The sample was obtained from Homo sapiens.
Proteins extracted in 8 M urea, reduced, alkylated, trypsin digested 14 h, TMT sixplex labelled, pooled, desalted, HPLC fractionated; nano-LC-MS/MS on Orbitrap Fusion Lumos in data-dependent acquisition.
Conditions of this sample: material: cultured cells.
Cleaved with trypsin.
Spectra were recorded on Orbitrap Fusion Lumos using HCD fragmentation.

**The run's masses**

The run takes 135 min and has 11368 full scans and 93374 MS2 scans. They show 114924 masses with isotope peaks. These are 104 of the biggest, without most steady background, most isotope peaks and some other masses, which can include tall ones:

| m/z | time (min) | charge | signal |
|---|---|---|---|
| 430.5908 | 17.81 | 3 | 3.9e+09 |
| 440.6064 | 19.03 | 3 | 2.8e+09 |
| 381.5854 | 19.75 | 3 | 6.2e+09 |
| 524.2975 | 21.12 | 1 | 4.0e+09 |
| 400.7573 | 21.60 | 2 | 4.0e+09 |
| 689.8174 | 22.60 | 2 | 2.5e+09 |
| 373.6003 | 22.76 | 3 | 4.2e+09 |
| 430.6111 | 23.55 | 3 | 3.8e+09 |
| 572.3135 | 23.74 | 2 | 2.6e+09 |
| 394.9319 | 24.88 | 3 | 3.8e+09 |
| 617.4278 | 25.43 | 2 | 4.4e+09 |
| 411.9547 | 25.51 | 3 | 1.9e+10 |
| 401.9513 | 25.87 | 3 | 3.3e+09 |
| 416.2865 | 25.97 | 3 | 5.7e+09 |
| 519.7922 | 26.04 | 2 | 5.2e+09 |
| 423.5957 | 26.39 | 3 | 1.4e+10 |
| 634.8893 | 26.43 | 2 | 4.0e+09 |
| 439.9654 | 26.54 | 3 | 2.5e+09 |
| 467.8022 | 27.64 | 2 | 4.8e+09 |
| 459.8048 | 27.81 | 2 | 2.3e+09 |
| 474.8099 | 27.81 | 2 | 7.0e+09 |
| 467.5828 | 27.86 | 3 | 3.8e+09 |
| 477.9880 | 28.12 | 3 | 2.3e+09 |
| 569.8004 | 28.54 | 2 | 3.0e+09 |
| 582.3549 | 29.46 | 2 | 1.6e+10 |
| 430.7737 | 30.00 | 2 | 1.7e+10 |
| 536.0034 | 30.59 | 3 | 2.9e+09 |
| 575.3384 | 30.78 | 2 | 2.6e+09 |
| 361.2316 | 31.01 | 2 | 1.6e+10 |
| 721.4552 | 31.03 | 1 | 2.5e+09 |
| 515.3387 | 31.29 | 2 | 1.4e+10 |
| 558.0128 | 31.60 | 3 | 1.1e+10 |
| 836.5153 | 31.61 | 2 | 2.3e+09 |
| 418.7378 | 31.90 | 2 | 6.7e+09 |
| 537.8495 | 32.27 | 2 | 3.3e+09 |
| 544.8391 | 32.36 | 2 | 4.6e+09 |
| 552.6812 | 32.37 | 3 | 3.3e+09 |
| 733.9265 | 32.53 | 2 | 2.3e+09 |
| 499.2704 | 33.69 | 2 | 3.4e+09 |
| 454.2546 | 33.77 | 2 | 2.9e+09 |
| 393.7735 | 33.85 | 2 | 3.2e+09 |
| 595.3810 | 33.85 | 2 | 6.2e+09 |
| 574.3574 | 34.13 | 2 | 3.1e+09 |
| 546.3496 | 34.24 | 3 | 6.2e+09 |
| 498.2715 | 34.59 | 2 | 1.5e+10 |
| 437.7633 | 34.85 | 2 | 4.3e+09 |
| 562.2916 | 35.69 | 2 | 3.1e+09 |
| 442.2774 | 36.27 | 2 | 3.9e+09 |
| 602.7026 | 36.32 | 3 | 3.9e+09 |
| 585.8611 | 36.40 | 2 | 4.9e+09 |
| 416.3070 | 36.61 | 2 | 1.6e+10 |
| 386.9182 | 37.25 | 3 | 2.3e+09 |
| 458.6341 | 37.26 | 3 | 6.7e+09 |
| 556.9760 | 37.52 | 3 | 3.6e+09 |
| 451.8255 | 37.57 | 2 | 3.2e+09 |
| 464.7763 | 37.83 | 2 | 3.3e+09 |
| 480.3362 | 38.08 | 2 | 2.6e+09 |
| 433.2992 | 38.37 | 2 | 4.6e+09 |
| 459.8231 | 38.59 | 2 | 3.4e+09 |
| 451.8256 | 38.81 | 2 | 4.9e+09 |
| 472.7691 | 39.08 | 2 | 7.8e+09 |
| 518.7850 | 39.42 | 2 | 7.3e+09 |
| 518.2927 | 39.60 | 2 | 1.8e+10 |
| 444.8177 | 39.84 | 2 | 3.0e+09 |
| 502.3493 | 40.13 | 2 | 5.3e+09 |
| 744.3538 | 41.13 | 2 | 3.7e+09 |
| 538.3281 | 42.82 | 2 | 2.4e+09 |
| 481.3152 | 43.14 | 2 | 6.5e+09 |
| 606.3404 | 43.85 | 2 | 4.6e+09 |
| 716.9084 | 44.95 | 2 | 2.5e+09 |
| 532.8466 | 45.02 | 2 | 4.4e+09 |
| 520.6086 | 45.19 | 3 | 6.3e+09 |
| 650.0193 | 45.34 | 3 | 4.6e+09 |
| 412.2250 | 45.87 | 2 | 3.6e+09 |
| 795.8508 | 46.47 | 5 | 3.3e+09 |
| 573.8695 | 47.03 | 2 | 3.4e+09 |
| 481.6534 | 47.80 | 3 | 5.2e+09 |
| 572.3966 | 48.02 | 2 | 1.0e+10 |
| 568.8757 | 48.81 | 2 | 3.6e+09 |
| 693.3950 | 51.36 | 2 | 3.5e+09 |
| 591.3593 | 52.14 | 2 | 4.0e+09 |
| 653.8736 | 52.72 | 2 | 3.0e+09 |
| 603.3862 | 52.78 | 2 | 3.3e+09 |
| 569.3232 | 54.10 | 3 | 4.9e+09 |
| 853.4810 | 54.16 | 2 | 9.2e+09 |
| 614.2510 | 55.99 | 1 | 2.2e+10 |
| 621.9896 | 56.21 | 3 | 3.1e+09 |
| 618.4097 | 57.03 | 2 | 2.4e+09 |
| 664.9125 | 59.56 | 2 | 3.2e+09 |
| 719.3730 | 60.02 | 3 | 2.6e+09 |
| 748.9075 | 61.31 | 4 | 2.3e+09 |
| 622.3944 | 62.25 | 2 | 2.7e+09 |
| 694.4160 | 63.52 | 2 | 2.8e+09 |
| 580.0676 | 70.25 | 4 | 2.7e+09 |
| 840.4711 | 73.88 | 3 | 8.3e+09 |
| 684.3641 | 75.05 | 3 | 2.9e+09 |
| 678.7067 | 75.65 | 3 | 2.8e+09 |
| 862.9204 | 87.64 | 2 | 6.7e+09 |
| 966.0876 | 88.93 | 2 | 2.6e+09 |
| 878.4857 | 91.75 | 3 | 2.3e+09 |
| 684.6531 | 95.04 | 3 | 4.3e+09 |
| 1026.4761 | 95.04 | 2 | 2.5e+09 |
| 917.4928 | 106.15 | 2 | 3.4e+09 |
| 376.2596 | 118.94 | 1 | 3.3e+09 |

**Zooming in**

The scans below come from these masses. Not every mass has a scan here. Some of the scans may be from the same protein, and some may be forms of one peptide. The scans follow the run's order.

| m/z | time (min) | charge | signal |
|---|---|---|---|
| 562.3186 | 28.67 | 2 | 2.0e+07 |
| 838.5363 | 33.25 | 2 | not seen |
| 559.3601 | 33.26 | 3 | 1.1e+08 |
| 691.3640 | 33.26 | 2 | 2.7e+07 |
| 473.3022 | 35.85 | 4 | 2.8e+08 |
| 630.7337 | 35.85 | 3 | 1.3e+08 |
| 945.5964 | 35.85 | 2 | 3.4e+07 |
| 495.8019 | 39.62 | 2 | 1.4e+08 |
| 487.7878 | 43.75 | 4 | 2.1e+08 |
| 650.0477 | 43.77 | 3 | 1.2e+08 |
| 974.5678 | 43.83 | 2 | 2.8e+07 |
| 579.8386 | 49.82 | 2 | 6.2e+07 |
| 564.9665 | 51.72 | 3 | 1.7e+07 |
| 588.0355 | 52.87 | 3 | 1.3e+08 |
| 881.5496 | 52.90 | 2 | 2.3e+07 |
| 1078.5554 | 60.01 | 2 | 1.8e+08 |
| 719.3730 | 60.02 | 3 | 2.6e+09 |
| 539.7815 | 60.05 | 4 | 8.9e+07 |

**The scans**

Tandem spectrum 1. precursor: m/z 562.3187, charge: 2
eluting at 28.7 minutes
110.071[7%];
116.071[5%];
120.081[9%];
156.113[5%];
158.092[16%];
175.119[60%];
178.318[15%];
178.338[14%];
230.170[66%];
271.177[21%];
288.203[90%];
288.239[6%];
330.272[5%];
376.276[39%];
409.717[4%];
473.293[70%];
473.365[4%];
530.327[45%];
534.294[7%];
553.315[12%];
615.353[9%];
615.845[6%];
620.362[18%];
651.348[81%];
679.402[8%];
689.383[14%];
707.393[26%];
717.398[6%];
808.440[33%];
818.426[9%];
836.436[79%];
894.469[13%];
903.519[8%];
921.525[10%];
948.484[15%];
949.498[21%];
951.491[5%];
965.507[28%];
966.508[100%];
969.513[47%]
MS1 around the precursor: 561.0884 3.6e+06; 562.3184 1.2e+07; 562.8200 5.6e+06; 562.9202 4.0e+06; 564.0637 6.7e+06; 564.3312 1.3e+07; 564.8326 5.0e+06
Candidate: [+229.1629]-KDFSELR (prob. 0.45) / K[+229.1629]DFSELR (prob. 0.20)
The site of the modification is ambiguous.
Fragment assignments (best match):
| m/z | ion |
|---|---|
| 120.081 | imm F |
| 158.092 | y(1)-NH3 |
| 175.119 | y(1) |
| 230.170 | whole tag |
| 271.177 | y(2)-NH3 |
| 288.203 | y(2) |
| 330.272 | a(1) |
| 409.717 | b(5)-H2O++ |
| 473.293 | b(2) |
| 553.315 | precursor-H2O++ |
| 620.362 | b(3) |
| 651.348 | y(5) |
| 679.402 | a(4) |
| 689.383 | b(4)-H2O |
| 707.393 | b(4) |
| 808.440 | a(5) |
| 818.426 | b(5)-H2O |
| 836.436 | b(5) |

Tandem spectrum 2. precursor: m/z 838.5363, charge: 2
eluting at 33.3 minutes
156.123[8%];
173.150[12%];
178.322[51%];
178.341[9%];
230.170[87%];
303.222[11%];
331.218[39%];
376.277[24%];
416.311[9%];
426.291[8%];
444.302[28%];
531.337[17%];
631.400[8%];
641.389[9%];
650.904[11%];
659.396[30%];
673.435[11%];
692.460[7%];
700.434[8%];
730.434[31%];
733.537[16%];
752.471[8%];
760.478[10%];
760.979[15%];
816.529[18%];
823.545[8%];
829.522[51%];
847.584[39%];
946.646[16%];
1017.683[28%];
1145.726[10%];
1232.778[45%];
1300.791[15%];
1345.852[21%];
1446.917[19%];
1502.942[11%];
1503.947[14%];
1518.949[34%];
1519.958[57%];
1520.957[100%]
Candidate: [+229.1629]-TISQAVNK[+229.1629]K[+229.1629] (prob. 0.99)
Fragment assignments:
| m/z | ion |
|---|---|
| 230.170 | whole tag |
| 303.222 | a(1) |
| 331.218 | b(1) |
| 376.277 | y(1) |
| 416.311 | a(2) |
| 426.291 | b(2)-H2O |
| 444.302 | b(2) |
| 531.337 | b(3) |
| 631.400 | a(4) |
| 641.389 | b(4)-H2O |
| 650.904 | b(8)++ |
| 659.396 | b(4) |
| 673.435 | y(8)++ |
| 730.434 | b(5) |
| 733.537 | y(2) |
| 829.522 | precursor-H2O++ |
| 847.584 | y(3) |
| 946.646 | y(4) |
| 1017.683 | y(5) |
| 1145.726 | y(6) |
| 1232.778 | y(7) |
| 1300.791 | b(8) |
| 1345.852 | y(8) |

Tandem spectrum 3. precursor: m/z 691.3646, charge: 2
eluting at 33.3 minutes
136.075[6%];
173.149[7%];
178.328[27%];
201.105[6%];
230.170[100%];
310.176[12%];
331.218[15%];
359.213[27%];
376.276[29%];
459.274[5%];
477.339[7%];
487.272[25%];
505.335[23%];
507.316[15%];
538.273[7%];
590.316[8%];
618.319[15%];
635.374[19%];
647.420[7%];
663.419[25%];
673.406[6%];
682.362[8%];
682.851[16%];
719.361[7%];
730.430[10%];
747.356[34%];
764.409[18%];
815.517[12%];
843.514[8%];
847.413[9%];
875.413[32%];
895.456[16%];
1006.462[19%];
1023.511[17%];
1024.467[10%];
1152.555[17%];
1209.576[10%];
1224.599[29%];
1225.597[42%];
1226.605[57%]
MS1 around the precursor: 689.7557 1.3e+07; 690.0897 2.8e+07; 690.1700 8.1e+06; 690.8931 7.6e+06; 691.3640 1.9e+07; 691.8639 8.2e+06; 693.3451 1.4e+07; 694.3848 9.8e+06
Candidate: [+229.1629]-EQMEQMK[+229.1629] (prob. 0.99)
Fragment assignments:
| m/z | ion |
|---|---|
| 230.170 | whole tag |
| 331.218 | a(1) |
| 359.213 | b(1) |
| 376.276 | y(1) |
| 459.274 | a(2) |
| 487.272 | b(2) |
| 507.316 | y(2) |
| 590.316 | a(3) |
| 618.319 | b(3) |
| 635.374 | y(3) |
| 682.362 | precursor-H2O++ |
| 682.851 | precursor-NH3++ |
| 719.361 | a(4) |
| 747.356 | b(4) |
| 764.409 | y(4) |
| 847.413 | a(5) |
| 875.413 | b(5) |
| 895.456 | y(5) |
| 1006.462 | b(6) |
| 1023.511 | y(6) |

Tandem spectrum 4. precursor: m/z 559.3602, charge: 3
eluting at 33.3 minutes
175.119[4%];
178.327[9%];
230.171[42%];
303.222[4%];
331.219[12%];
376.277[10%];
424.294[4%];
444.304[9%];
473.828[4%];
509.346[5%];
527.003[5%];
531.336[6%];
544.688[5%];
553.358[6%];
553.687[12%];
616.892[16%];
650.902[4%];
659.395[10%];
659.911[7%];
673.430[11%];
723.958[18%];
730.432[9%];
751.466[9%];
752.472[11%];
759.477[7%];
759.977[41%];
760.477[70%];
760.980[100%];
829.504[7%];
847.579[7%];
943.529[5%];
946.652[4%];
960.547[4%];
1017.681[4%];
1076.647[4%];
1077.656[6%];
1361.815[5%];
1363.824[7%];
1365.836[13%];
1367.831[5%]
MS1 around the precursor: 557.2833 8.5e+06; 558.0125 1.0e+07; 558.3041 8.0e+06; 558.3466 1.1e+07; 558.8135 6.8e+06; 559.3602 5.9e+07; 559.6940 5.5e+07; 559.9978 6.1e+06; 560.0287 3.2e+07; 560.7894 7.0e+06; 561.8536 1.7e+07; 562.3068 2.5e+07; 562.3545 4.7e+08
The same neutral mass as scan 2, at another charge and at about the same time. Shared peaks include that scan's b(4), b(5), b(8)++, y(1), y(3), y(4), y(5) and y(8)++.
Candidate: [+229.1629]-TISQAVNK[+229.1629]K[+229.1629] (prob. 0.99)
Fragment assignments:
| m/z | ion |
|---|---|
| 230.171 | whole tag |
| 303.222 | a(1) |
| 331.219 | b(1) |
| 376.277 | y(1) |
| 424.294 | y(3)++ |
| 444.304 | b(2) |
| 473.828 | y(4)++ |
| 509.346 | y(5)++ |
| 531.336 | b(3) |
| 553.358 | precursor-H2O+++ |
| 553.687 | precursor-NH3+++ |
| 616.892 | y(7)++ |
| 650.902 | b(8)++ |
| 659.395 | b(4) |
| 673.430 | y(8)++ |
| 730.432 | b(5) |
| 829.504 | b(6) |
| 847.579 | y(3) |
| 946.652 | y(4) |
| 1017.681 | y(5) |

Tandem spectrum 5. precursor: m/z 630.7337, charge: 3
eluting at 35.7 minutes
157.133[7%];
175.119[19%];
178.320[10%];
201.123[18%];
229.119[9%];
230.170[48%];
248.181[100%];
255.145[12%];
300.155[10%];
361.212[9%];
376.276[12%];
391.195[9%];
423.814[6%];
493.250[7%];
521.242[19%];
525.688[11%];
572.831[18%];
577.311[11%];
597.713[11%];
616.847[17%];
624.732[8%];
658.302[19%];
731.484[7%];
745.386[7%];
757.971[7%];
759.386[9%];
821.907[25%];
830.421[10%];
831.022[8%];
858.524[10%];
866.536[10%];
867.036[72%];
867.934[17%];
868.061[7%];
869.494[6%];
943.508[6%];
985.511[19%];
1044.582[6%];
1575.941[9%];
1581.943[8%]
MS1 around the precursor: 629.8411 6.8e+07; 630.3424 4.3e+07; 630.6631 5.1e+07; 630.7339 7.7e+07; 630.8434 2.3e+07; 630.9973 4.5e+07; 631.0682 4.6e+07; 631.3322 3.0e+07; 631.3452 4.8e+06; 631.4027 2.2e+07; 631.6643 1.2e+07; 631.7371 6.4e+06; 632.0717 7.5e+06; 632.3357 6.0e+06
Candidate: VSELK[+229.1629]EELK[+229.1629]K[+229.1629] (prob. 0.40)
Fragment assignments:
| m/z | ion |
|---|---|
| 230.170 | whole tag |
| 376.276 | y(1) |
| 423.814 | y(3)++ |
| 525.688 | y(7)+++ |
| 597.713 | y(9)+++ |
| 624.732 | precursor-H2O+++ |
| 731.484 | y(6)++ |
| 757.971 | b(9)++ |
| 1044.582 | b(7) |

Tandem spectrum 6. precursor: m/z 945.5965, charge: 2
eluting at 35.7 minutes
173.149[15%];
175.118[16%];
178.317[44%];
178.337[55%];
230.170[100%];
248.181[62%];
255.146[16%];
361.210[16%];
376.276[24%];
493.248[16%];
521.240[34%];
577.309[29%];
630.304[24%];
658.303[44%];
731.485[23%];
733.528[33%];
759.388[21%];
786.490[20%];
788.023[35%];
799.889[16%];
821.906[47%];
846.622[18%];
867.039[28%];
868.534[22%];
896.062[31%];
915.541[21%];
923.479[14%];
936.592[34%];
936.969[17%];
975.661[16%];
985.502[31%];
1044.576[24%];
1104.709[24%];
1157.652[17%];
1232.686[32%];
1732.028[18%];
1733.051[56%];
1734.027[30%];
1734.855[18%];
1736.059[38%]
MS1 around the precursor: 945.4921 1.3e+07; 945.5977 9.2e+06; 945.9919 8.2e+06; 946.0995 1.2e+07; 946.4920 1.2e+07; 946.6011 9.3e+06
Candidate: VSELK[+229.1629]EELK[+229.1629]K[+229.1629] (prob. 0.99)
Fragment assignments:
| m/z | ion |
|---|---|
| 230.170 | whole tag |
| 376.276 | y(1) |
| 731.485 | y(6)++ |
| 733.528 | y(2) |
| 786.490 | b(5) |
| 788.023 | y(7)++ |
| 846.622 | y(3) |
| 896.062 | y(9)++ |
| 915.541 | b(6) |
| 936.592 | precursor-H2O++ |
| 975.661 | y(4) |
| 1044.576 | b(7) |
| 1104.709 | y(5) |
| 1157.652 | b(8) |

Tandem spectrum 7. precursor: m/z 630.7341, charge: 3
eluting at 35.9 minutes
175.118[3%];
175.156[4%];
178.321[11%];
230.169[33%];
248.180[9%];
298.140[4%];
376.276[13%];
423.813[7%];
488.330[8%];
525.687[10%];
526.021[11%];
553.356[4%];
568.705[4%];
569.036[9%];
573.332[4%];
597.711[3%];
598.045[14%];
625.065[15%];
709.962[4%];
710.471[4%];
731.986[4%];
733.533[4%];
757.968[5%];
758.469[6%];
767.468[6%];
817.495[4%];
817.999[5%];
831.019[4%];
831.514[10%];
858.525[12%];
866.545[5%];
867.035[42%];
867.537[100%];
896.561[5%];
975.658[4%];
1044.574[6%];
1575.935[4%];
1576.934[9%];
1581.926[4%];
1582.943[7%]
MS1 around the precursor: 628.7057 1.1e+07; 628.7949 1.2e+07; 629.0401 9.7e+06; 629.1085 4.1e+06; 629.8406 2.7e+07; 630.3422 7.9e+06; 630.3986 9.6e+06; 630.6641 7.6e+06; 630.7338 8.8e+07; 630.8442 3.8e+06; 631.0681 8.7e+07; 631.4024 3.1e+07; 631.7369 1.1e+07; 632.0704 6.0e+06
The same neutral mass as scan 6, in a different charge state and at about the same time. Shared peaks include scan 6's b(7), y(1), y(2) and y(4).
Candidate: VSELK[+229.1629]EELK[+229.1629]K[+229.1629] (prob. 0.75)
Fragment assignments:
| m/z | ion |
|---|---|
| 230.169 | whole tag |
| 298.140 | b(3)-H2O |
| 376.276 | y(1) |
| 423.813 | y(3)++ |
| 488.330 | y(4)++ |
| 525.687 | y(7)+++ |
| 526.021 | y(7)+++ isotope |
| 597.711 | y(9)+++ |
| 625.065 | precursor-NH3+++ |
| 733.533 | y(2) |
| 757.968 | b(9)++ |
| 758.469 | b(9)++ isotope |
| 975.658 | y(4) |
| 1044.574 | b(7) |

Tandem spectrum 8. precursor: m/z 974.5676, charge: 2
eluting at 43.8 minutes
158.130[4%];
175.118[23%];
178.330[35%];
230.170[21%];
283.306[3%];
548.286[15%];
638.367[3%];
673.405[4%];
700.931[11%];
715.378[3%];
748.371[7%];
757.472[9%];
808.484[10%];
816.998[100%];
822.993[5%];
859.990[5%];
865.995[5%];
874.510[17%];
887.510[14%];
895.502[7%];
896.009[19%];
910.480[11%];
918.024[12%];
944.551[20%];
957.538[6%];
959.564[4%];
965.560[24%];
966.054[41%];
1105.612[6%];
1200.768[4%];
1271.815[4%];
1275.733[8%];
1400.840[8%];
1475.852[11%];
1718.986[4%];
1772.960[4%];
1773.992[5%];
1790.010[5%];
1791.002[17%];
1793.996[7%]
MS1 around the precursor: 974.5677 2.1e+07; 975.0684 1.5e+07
Candidate: LSDK[+229.1629]GLK[+229.1629]AELMER (prob. 0.99)
Fragment assignments:
| m/z | ion |
|---|---|
| 175.118 | y(1) |
| 230.170 | whole tag |
| 548.286 | y(4) |
| 638.367 | y(9)++ |
| 673.405 | b(4) |
| 700.931 | b(9)++ |
| 748.371 | y(6) |
| 757.472 | b(10)++ |
| 808.484 | y(10)-NH3++ |
| 816.998 | y(10)++ |
| 822.993 | b(11)++ |
| 865.995 | y(11)-NH3++ |
| 874.510 | y(11)++ |
| 887.510 | b(12)++ |
| 918.024 | y(12)++ |
| 965.560 | precursor-H2O++ |
| 966.054 | precursor-NH3++ |
| 1105.612 | y(7) |
| 1200.768 | b(7) |
| 1271.815 | b(8) |
| 1275.733 | y(9) |
| 1400.840 | b(9) |
| 1773.992 | b(12) |

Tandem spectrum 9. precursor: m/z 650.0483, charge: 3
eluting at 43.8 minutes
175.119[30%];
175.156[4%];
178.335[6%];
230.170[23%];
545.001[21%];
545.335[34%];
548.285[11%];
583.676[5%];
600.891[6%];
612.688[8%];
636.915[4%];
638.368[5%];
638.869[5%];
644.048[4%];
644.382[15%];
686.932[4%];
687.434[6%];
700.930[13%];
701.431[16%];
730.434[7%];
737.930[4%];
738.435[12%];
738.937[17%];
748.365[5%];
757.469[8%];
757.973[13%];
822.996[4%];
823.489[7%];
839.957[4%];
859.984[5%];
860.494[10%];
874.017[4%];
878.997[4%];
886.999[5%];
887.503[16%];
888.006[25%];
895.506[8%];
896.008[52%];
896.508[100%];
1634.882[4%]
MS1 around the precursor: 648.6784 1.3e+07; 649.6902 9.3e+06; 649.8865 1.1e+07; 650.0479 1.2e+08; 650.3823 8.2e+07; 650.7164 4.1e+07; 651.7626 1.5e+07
The same neutral mass as scan 8, in a different charge state and at about the same time. The peaks in common include scan 8's b(9)++, b(10)++, b(11)++, b(12)++, y(1), y(4), y(6) and y(9)++.
Candidate: LSDK[+229.1629]GLK[+229.1629]AELMER (prob. 0.99)
Fragment assignments:
| m/z | ion |
|---|---|
| 175.119 | y(1) |
| 230.170 | whole tag |
| 545.001 | y(10)+++ |
| 545.335 | y(10)+++ isotope |
| 548.285 | y(4) |
| 600.891 | b(7)++ |
| 638.368 | y(9)++ |
| 638.869 | y(9)++ isotope |
| 644.048 | precursor-H2O+++ |
| 700.930 | b(9)++ |
| 701.431 | b(9)++ isotope |
| 730.434 | b(5) |
| 748.365 | y(6) |
| 757.469 | b(10)++ |
| 757.973 | b(10)++ isotope |
| 822.996 | b(11)++ |
| 878.997 | b(12)-NH3++ |
| 887.503 | b(12)++ |
| 888.006 | b(12)++ isotope |

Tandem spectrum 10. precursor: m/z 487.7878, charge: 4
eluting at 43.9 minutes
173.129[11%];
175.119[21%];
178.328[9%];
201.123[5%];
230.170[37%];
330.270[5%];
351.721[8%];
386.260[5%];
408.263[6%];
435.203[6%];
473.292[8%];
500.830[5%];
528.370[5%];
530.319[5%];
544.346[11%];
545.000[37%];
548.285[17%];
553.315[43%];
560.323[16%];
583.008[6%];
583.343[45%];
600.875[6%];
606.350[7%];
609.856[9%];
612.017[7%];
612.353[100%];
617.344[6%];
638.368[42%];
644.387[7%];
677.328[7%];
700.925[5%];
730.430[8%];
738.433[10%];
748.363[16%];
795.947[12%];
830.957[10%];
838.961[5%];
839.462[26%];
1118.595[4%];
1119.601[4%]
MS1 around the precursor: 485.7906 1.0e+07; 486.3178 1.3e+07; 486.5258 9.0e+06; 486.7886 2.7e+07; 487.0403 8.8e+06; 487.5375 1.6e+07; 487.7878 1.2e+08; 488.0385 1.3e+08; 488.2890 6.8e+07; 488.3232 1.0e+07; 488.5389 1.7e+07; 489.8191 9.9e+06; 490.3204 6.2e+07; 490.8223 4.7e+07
Same neutral mass as scan 9, at another charge and at about the same time. The peaks in common include that scan's b(5), b(9)++, y(1), y(4), y(6), y(9)++ and y(10)+++.
Candidate: LSDK[+229.1629]GLK[+229.1629]AELMER (prob. 0.99)
Fragment assignments:
| m/z | ion |
|---|---|
| 173.129 | a(2) |
| 175.119 | y(1) |
| 201.123 | b(2) |
| 230.170 | whole tag |
| 435.203 | y(3) |
| 473.292 | int DK[+229.1629] |
| 528.370 | int K[+229.1629]GL |
| 545.000 | y(10)+++ |
| 548.285 | y(4) |
| 553.315 | y(7)++ |
| 560.323 | int SDK[+229.1629] |
| 583.343 | y(11)+++ |
| 609.856 | y(8)++ |
| 612.353 | y(12)+++ |
| 617.344 | int SDK[+229.1629]G |
| 638.368 | y(9)++ |
| 677.328 | y(5) |
| 700.925 | b(9)++ |
| 730.430 | b(5) |
| 748.363 | y(6) |

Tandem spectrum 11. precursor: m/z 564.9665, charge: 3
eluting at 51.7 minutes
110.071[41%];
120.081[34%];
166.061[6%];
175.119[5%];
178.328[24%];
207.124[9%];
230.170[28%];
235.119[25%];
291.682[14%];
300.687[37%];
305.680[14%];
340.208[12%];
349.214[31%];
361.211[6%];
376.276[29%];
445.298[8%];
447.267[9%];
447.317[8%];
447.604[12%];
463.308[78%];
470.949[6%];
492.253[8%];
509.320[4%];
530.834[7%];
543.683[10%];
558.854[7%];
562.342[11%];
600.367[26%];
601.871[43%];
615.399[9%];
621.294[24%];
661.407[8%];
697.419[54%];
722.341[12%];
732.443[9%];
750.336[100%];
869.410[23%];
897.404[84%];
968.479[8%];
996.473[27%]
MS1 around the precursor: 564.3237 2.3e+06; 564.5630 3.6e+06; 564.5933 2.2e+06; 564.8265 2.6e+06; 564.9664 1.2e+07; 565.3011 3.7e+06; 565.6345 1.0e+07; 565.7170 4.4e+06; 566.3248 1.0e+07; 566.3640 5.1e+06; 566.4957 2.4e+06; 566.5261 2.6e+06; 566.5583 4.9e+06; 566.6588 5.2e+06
Candidate: [+229.1629]-MMEEFVPHSK[+229.1629] (prob. 0.99)
Fragment assignments:
| m/z | ion |
|---|---|
| 110.071 | imm H |
| 120.081 | imm F |
| 207.124 | int PH-CO |
| 230.170 | whole tag |
| 235.119 | int PH |
| 291.682 | y(3)-H2O++ |
| 300.687 | y(3)++ |
| 340.208 | y(4)-H2O++ |
| 349.214 | y(4)++ |
| 361.211 | b(1) |
| 376.276 | y(1) |
| 445.298 | y(2)-H2O |
| 463.308 | y(2) |
| 492.253 | b(2) |
| 600.367 | y(3) |
| 621.294 | b(3) |
| 697.419 | y(4) |
| 722.341 | a(4) |
| 750.336 | b(4) |
| 869.410 | a(5) |
| 897.404 | b(5) |
| 968.479 | a(6) |
| 996.473 | b(6) |

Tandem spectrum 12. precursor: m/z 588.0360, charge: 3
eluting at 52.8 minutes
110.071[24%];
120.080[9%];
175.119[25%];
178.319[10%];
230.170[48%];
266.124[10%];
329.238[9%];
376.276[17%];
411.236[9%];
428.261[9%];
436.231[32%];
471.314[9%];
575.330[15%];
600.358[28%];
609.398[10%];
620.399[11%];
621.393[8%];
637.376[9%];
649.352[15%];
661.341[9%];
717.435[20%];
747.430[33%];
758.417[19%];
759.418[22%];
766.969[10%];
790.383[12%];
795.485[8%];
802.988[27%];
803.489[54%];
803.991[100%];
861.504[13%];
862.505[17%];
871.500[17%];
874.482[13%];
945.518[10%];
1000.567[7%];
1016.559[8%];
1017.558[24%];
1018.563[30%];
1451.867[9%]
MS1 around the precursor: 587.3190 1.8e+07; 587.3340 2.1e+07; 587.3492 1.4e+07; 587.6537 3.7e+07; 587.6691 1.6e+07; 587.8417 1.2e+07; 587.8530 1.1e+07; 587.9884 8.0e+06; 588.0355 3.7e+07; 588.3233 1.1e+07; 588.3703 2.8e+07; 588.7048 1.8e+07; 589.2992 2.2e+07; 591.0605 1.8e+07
Candidate: [+229.1629]-VSELK[+229.1629]EELK[+229.1629] (prob. 0.90)
Fragment assignments:
| m/z | ion |
|---|---|
| 230.170 | whole tag |
| 329.238 | b(1) |
| 376.276 | y(1) |
| 609.398 | y(6)++ |
| 637.376 | b(7)++ |
| 717.435 | y(8)++ |

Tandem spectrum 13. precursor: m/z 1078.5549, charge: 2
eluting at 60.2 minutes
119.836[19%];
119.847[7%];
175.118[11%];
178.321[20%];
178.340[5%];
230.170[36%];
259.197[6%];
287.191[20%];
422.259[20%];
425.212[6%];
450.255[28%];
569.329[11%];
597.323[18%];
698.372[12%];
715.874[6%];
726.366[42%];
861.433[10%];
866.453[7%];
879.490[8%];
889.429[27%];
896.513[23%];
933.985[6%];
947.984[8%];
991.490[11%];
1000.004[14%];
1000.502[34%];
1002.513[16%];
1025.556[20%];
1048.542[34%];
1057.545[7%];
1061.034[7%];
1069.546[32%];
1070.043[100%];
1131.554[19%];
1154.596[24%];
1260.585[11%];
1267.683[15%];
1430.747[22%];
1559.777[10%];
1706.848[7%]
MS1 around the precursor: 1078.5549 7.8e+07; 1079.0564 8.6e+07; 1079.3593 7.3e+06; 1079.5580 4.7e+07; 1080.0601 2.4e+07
Candidate: [+229.1629]-GYFEYIEENK[+229.1629]YSR (prob. 0.99)
Fragment assignments:
| m/z | ion |
|---|---|
| 175.118 | y(1) |
| 230.170 | whole tag |
| 259.197 | a(1) |
| 287.191 | b(1) |
| 422.259 | a(2) |
| 425.212 | y(3) |
| 450.255 | b(2) |
| 569.329 | a(3) |
| 597.323 | b(3) |
| 698.372 | a(4) |
| 715.874 | y(9)++ |
| 726.366 | b(4) |
| 861.433 | a(5) |
| 866.453 | b(10)++ |
| 879.490 | y(5)-NH3 |
| 889.429 | b(5) |
| 896.513 | y(5) |
| 947.984 | b(11)++ |
| 991.490 | b(12)++ |
| 1002.513 | b(6) |
| 1025.556 | y(6) |
| 1069.546 | precursor-H2O++ |
| 1070.043 | precursor-NH3++ |
| 1131.554 | b(7) |
| 1154.596 | y(7) |
| 1260.585 | b(8) |
| 1267.683 | y(8) |
| 1430.747 | y(9) |
| 1559.777 | y(10) |
| 1706.848 | y(11) |

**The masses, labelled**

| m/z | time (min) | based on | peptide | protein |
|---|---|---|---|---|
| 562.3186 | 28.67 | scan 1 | [+229.1629]-KDFSELR (only a guess) | FAM50A, if the peptide is right |
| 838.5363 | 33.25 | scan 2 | [+229.1629]-TISQAVNK[+229.1629]K[+229.1629] | NCKAP1 |
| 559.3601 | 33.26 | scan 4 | [+229.1629]-TISQAVNK[+229.1629]K[+229.1629] | NCKAP1 |
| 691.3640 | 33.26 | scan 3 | [+229.1629]-EQMEQMK[+229.1629] | FAM50A |
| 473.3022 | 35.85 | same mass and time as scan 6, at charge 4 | VSELK[+229.1629]EELK[+229.1629]K[+229.1629] | HNRNPU |
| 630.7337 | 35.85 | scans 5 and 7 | VSELK[+229.1629]EELK[+229.1629]K[+229.1629] (uncertain) | HNRNPU, if the peptide is right |
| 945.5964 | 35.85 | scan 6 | VSELK[+229.1629]EELK[+229.1629]K[+229.1629] | HNRNPU |
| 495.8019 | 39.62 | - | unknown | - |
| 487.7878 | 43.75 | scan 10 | LSDK[+229.1629]GLK[+229.1629]AELMER | HNRNPU |
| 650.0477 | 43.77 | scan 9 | LSDK[+229.1629]GLK[+229.1629]AELMER | HNRNPU |
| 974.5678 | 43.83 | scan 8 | LSDK[+229.1629]GLK[+229.1629]AELMER | HNRNPU |
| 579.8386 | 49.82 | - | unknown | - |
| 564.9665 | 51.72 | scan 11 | [+229.1629]-MMEEFVPHSK[+229.1629] | NCKAP1 |
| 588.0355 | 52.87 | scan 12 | [+229.1629]-VSELK[+229.1629]EELK[+229.1629] | HNRNPU |
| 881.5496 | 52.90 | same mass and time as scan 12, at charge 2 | [+229.1629]-VSELK[+229.1629]EELK[+229.1629] | HNRNPU |
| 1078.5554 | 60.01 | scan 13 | [+229.1629]-GYFEYIEENK[+229.1629]YSR | HNRNPU |
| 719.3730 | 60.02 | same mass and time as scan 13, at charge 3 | [+229.1629]-GYFEYIEENK[+229.1629]YSR | HNRNPU |
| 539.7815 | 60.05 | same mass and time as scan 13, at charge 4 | [+229.1629]-GYFEYIEENK[+229.1629]YSR | HNRNPU |

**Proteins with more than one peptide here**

- Scans 2, 4 and 11: 2 peptides of Nck-associated protein 1 (NCKAP1, Q9Y2A7). These scans cover residues 192-201 and 636-644 of its 1128 residues.
- Scans 6, 8, 9, 10, 12 and 13: 4 peptides of Heterogeneous nuclear ribonucleoprotein U (HNRNPU, Q00839). These scans cover residues 13-22, 25-37 and 256-268 of its 825 residues. Scans 5 and 7 may belong here too.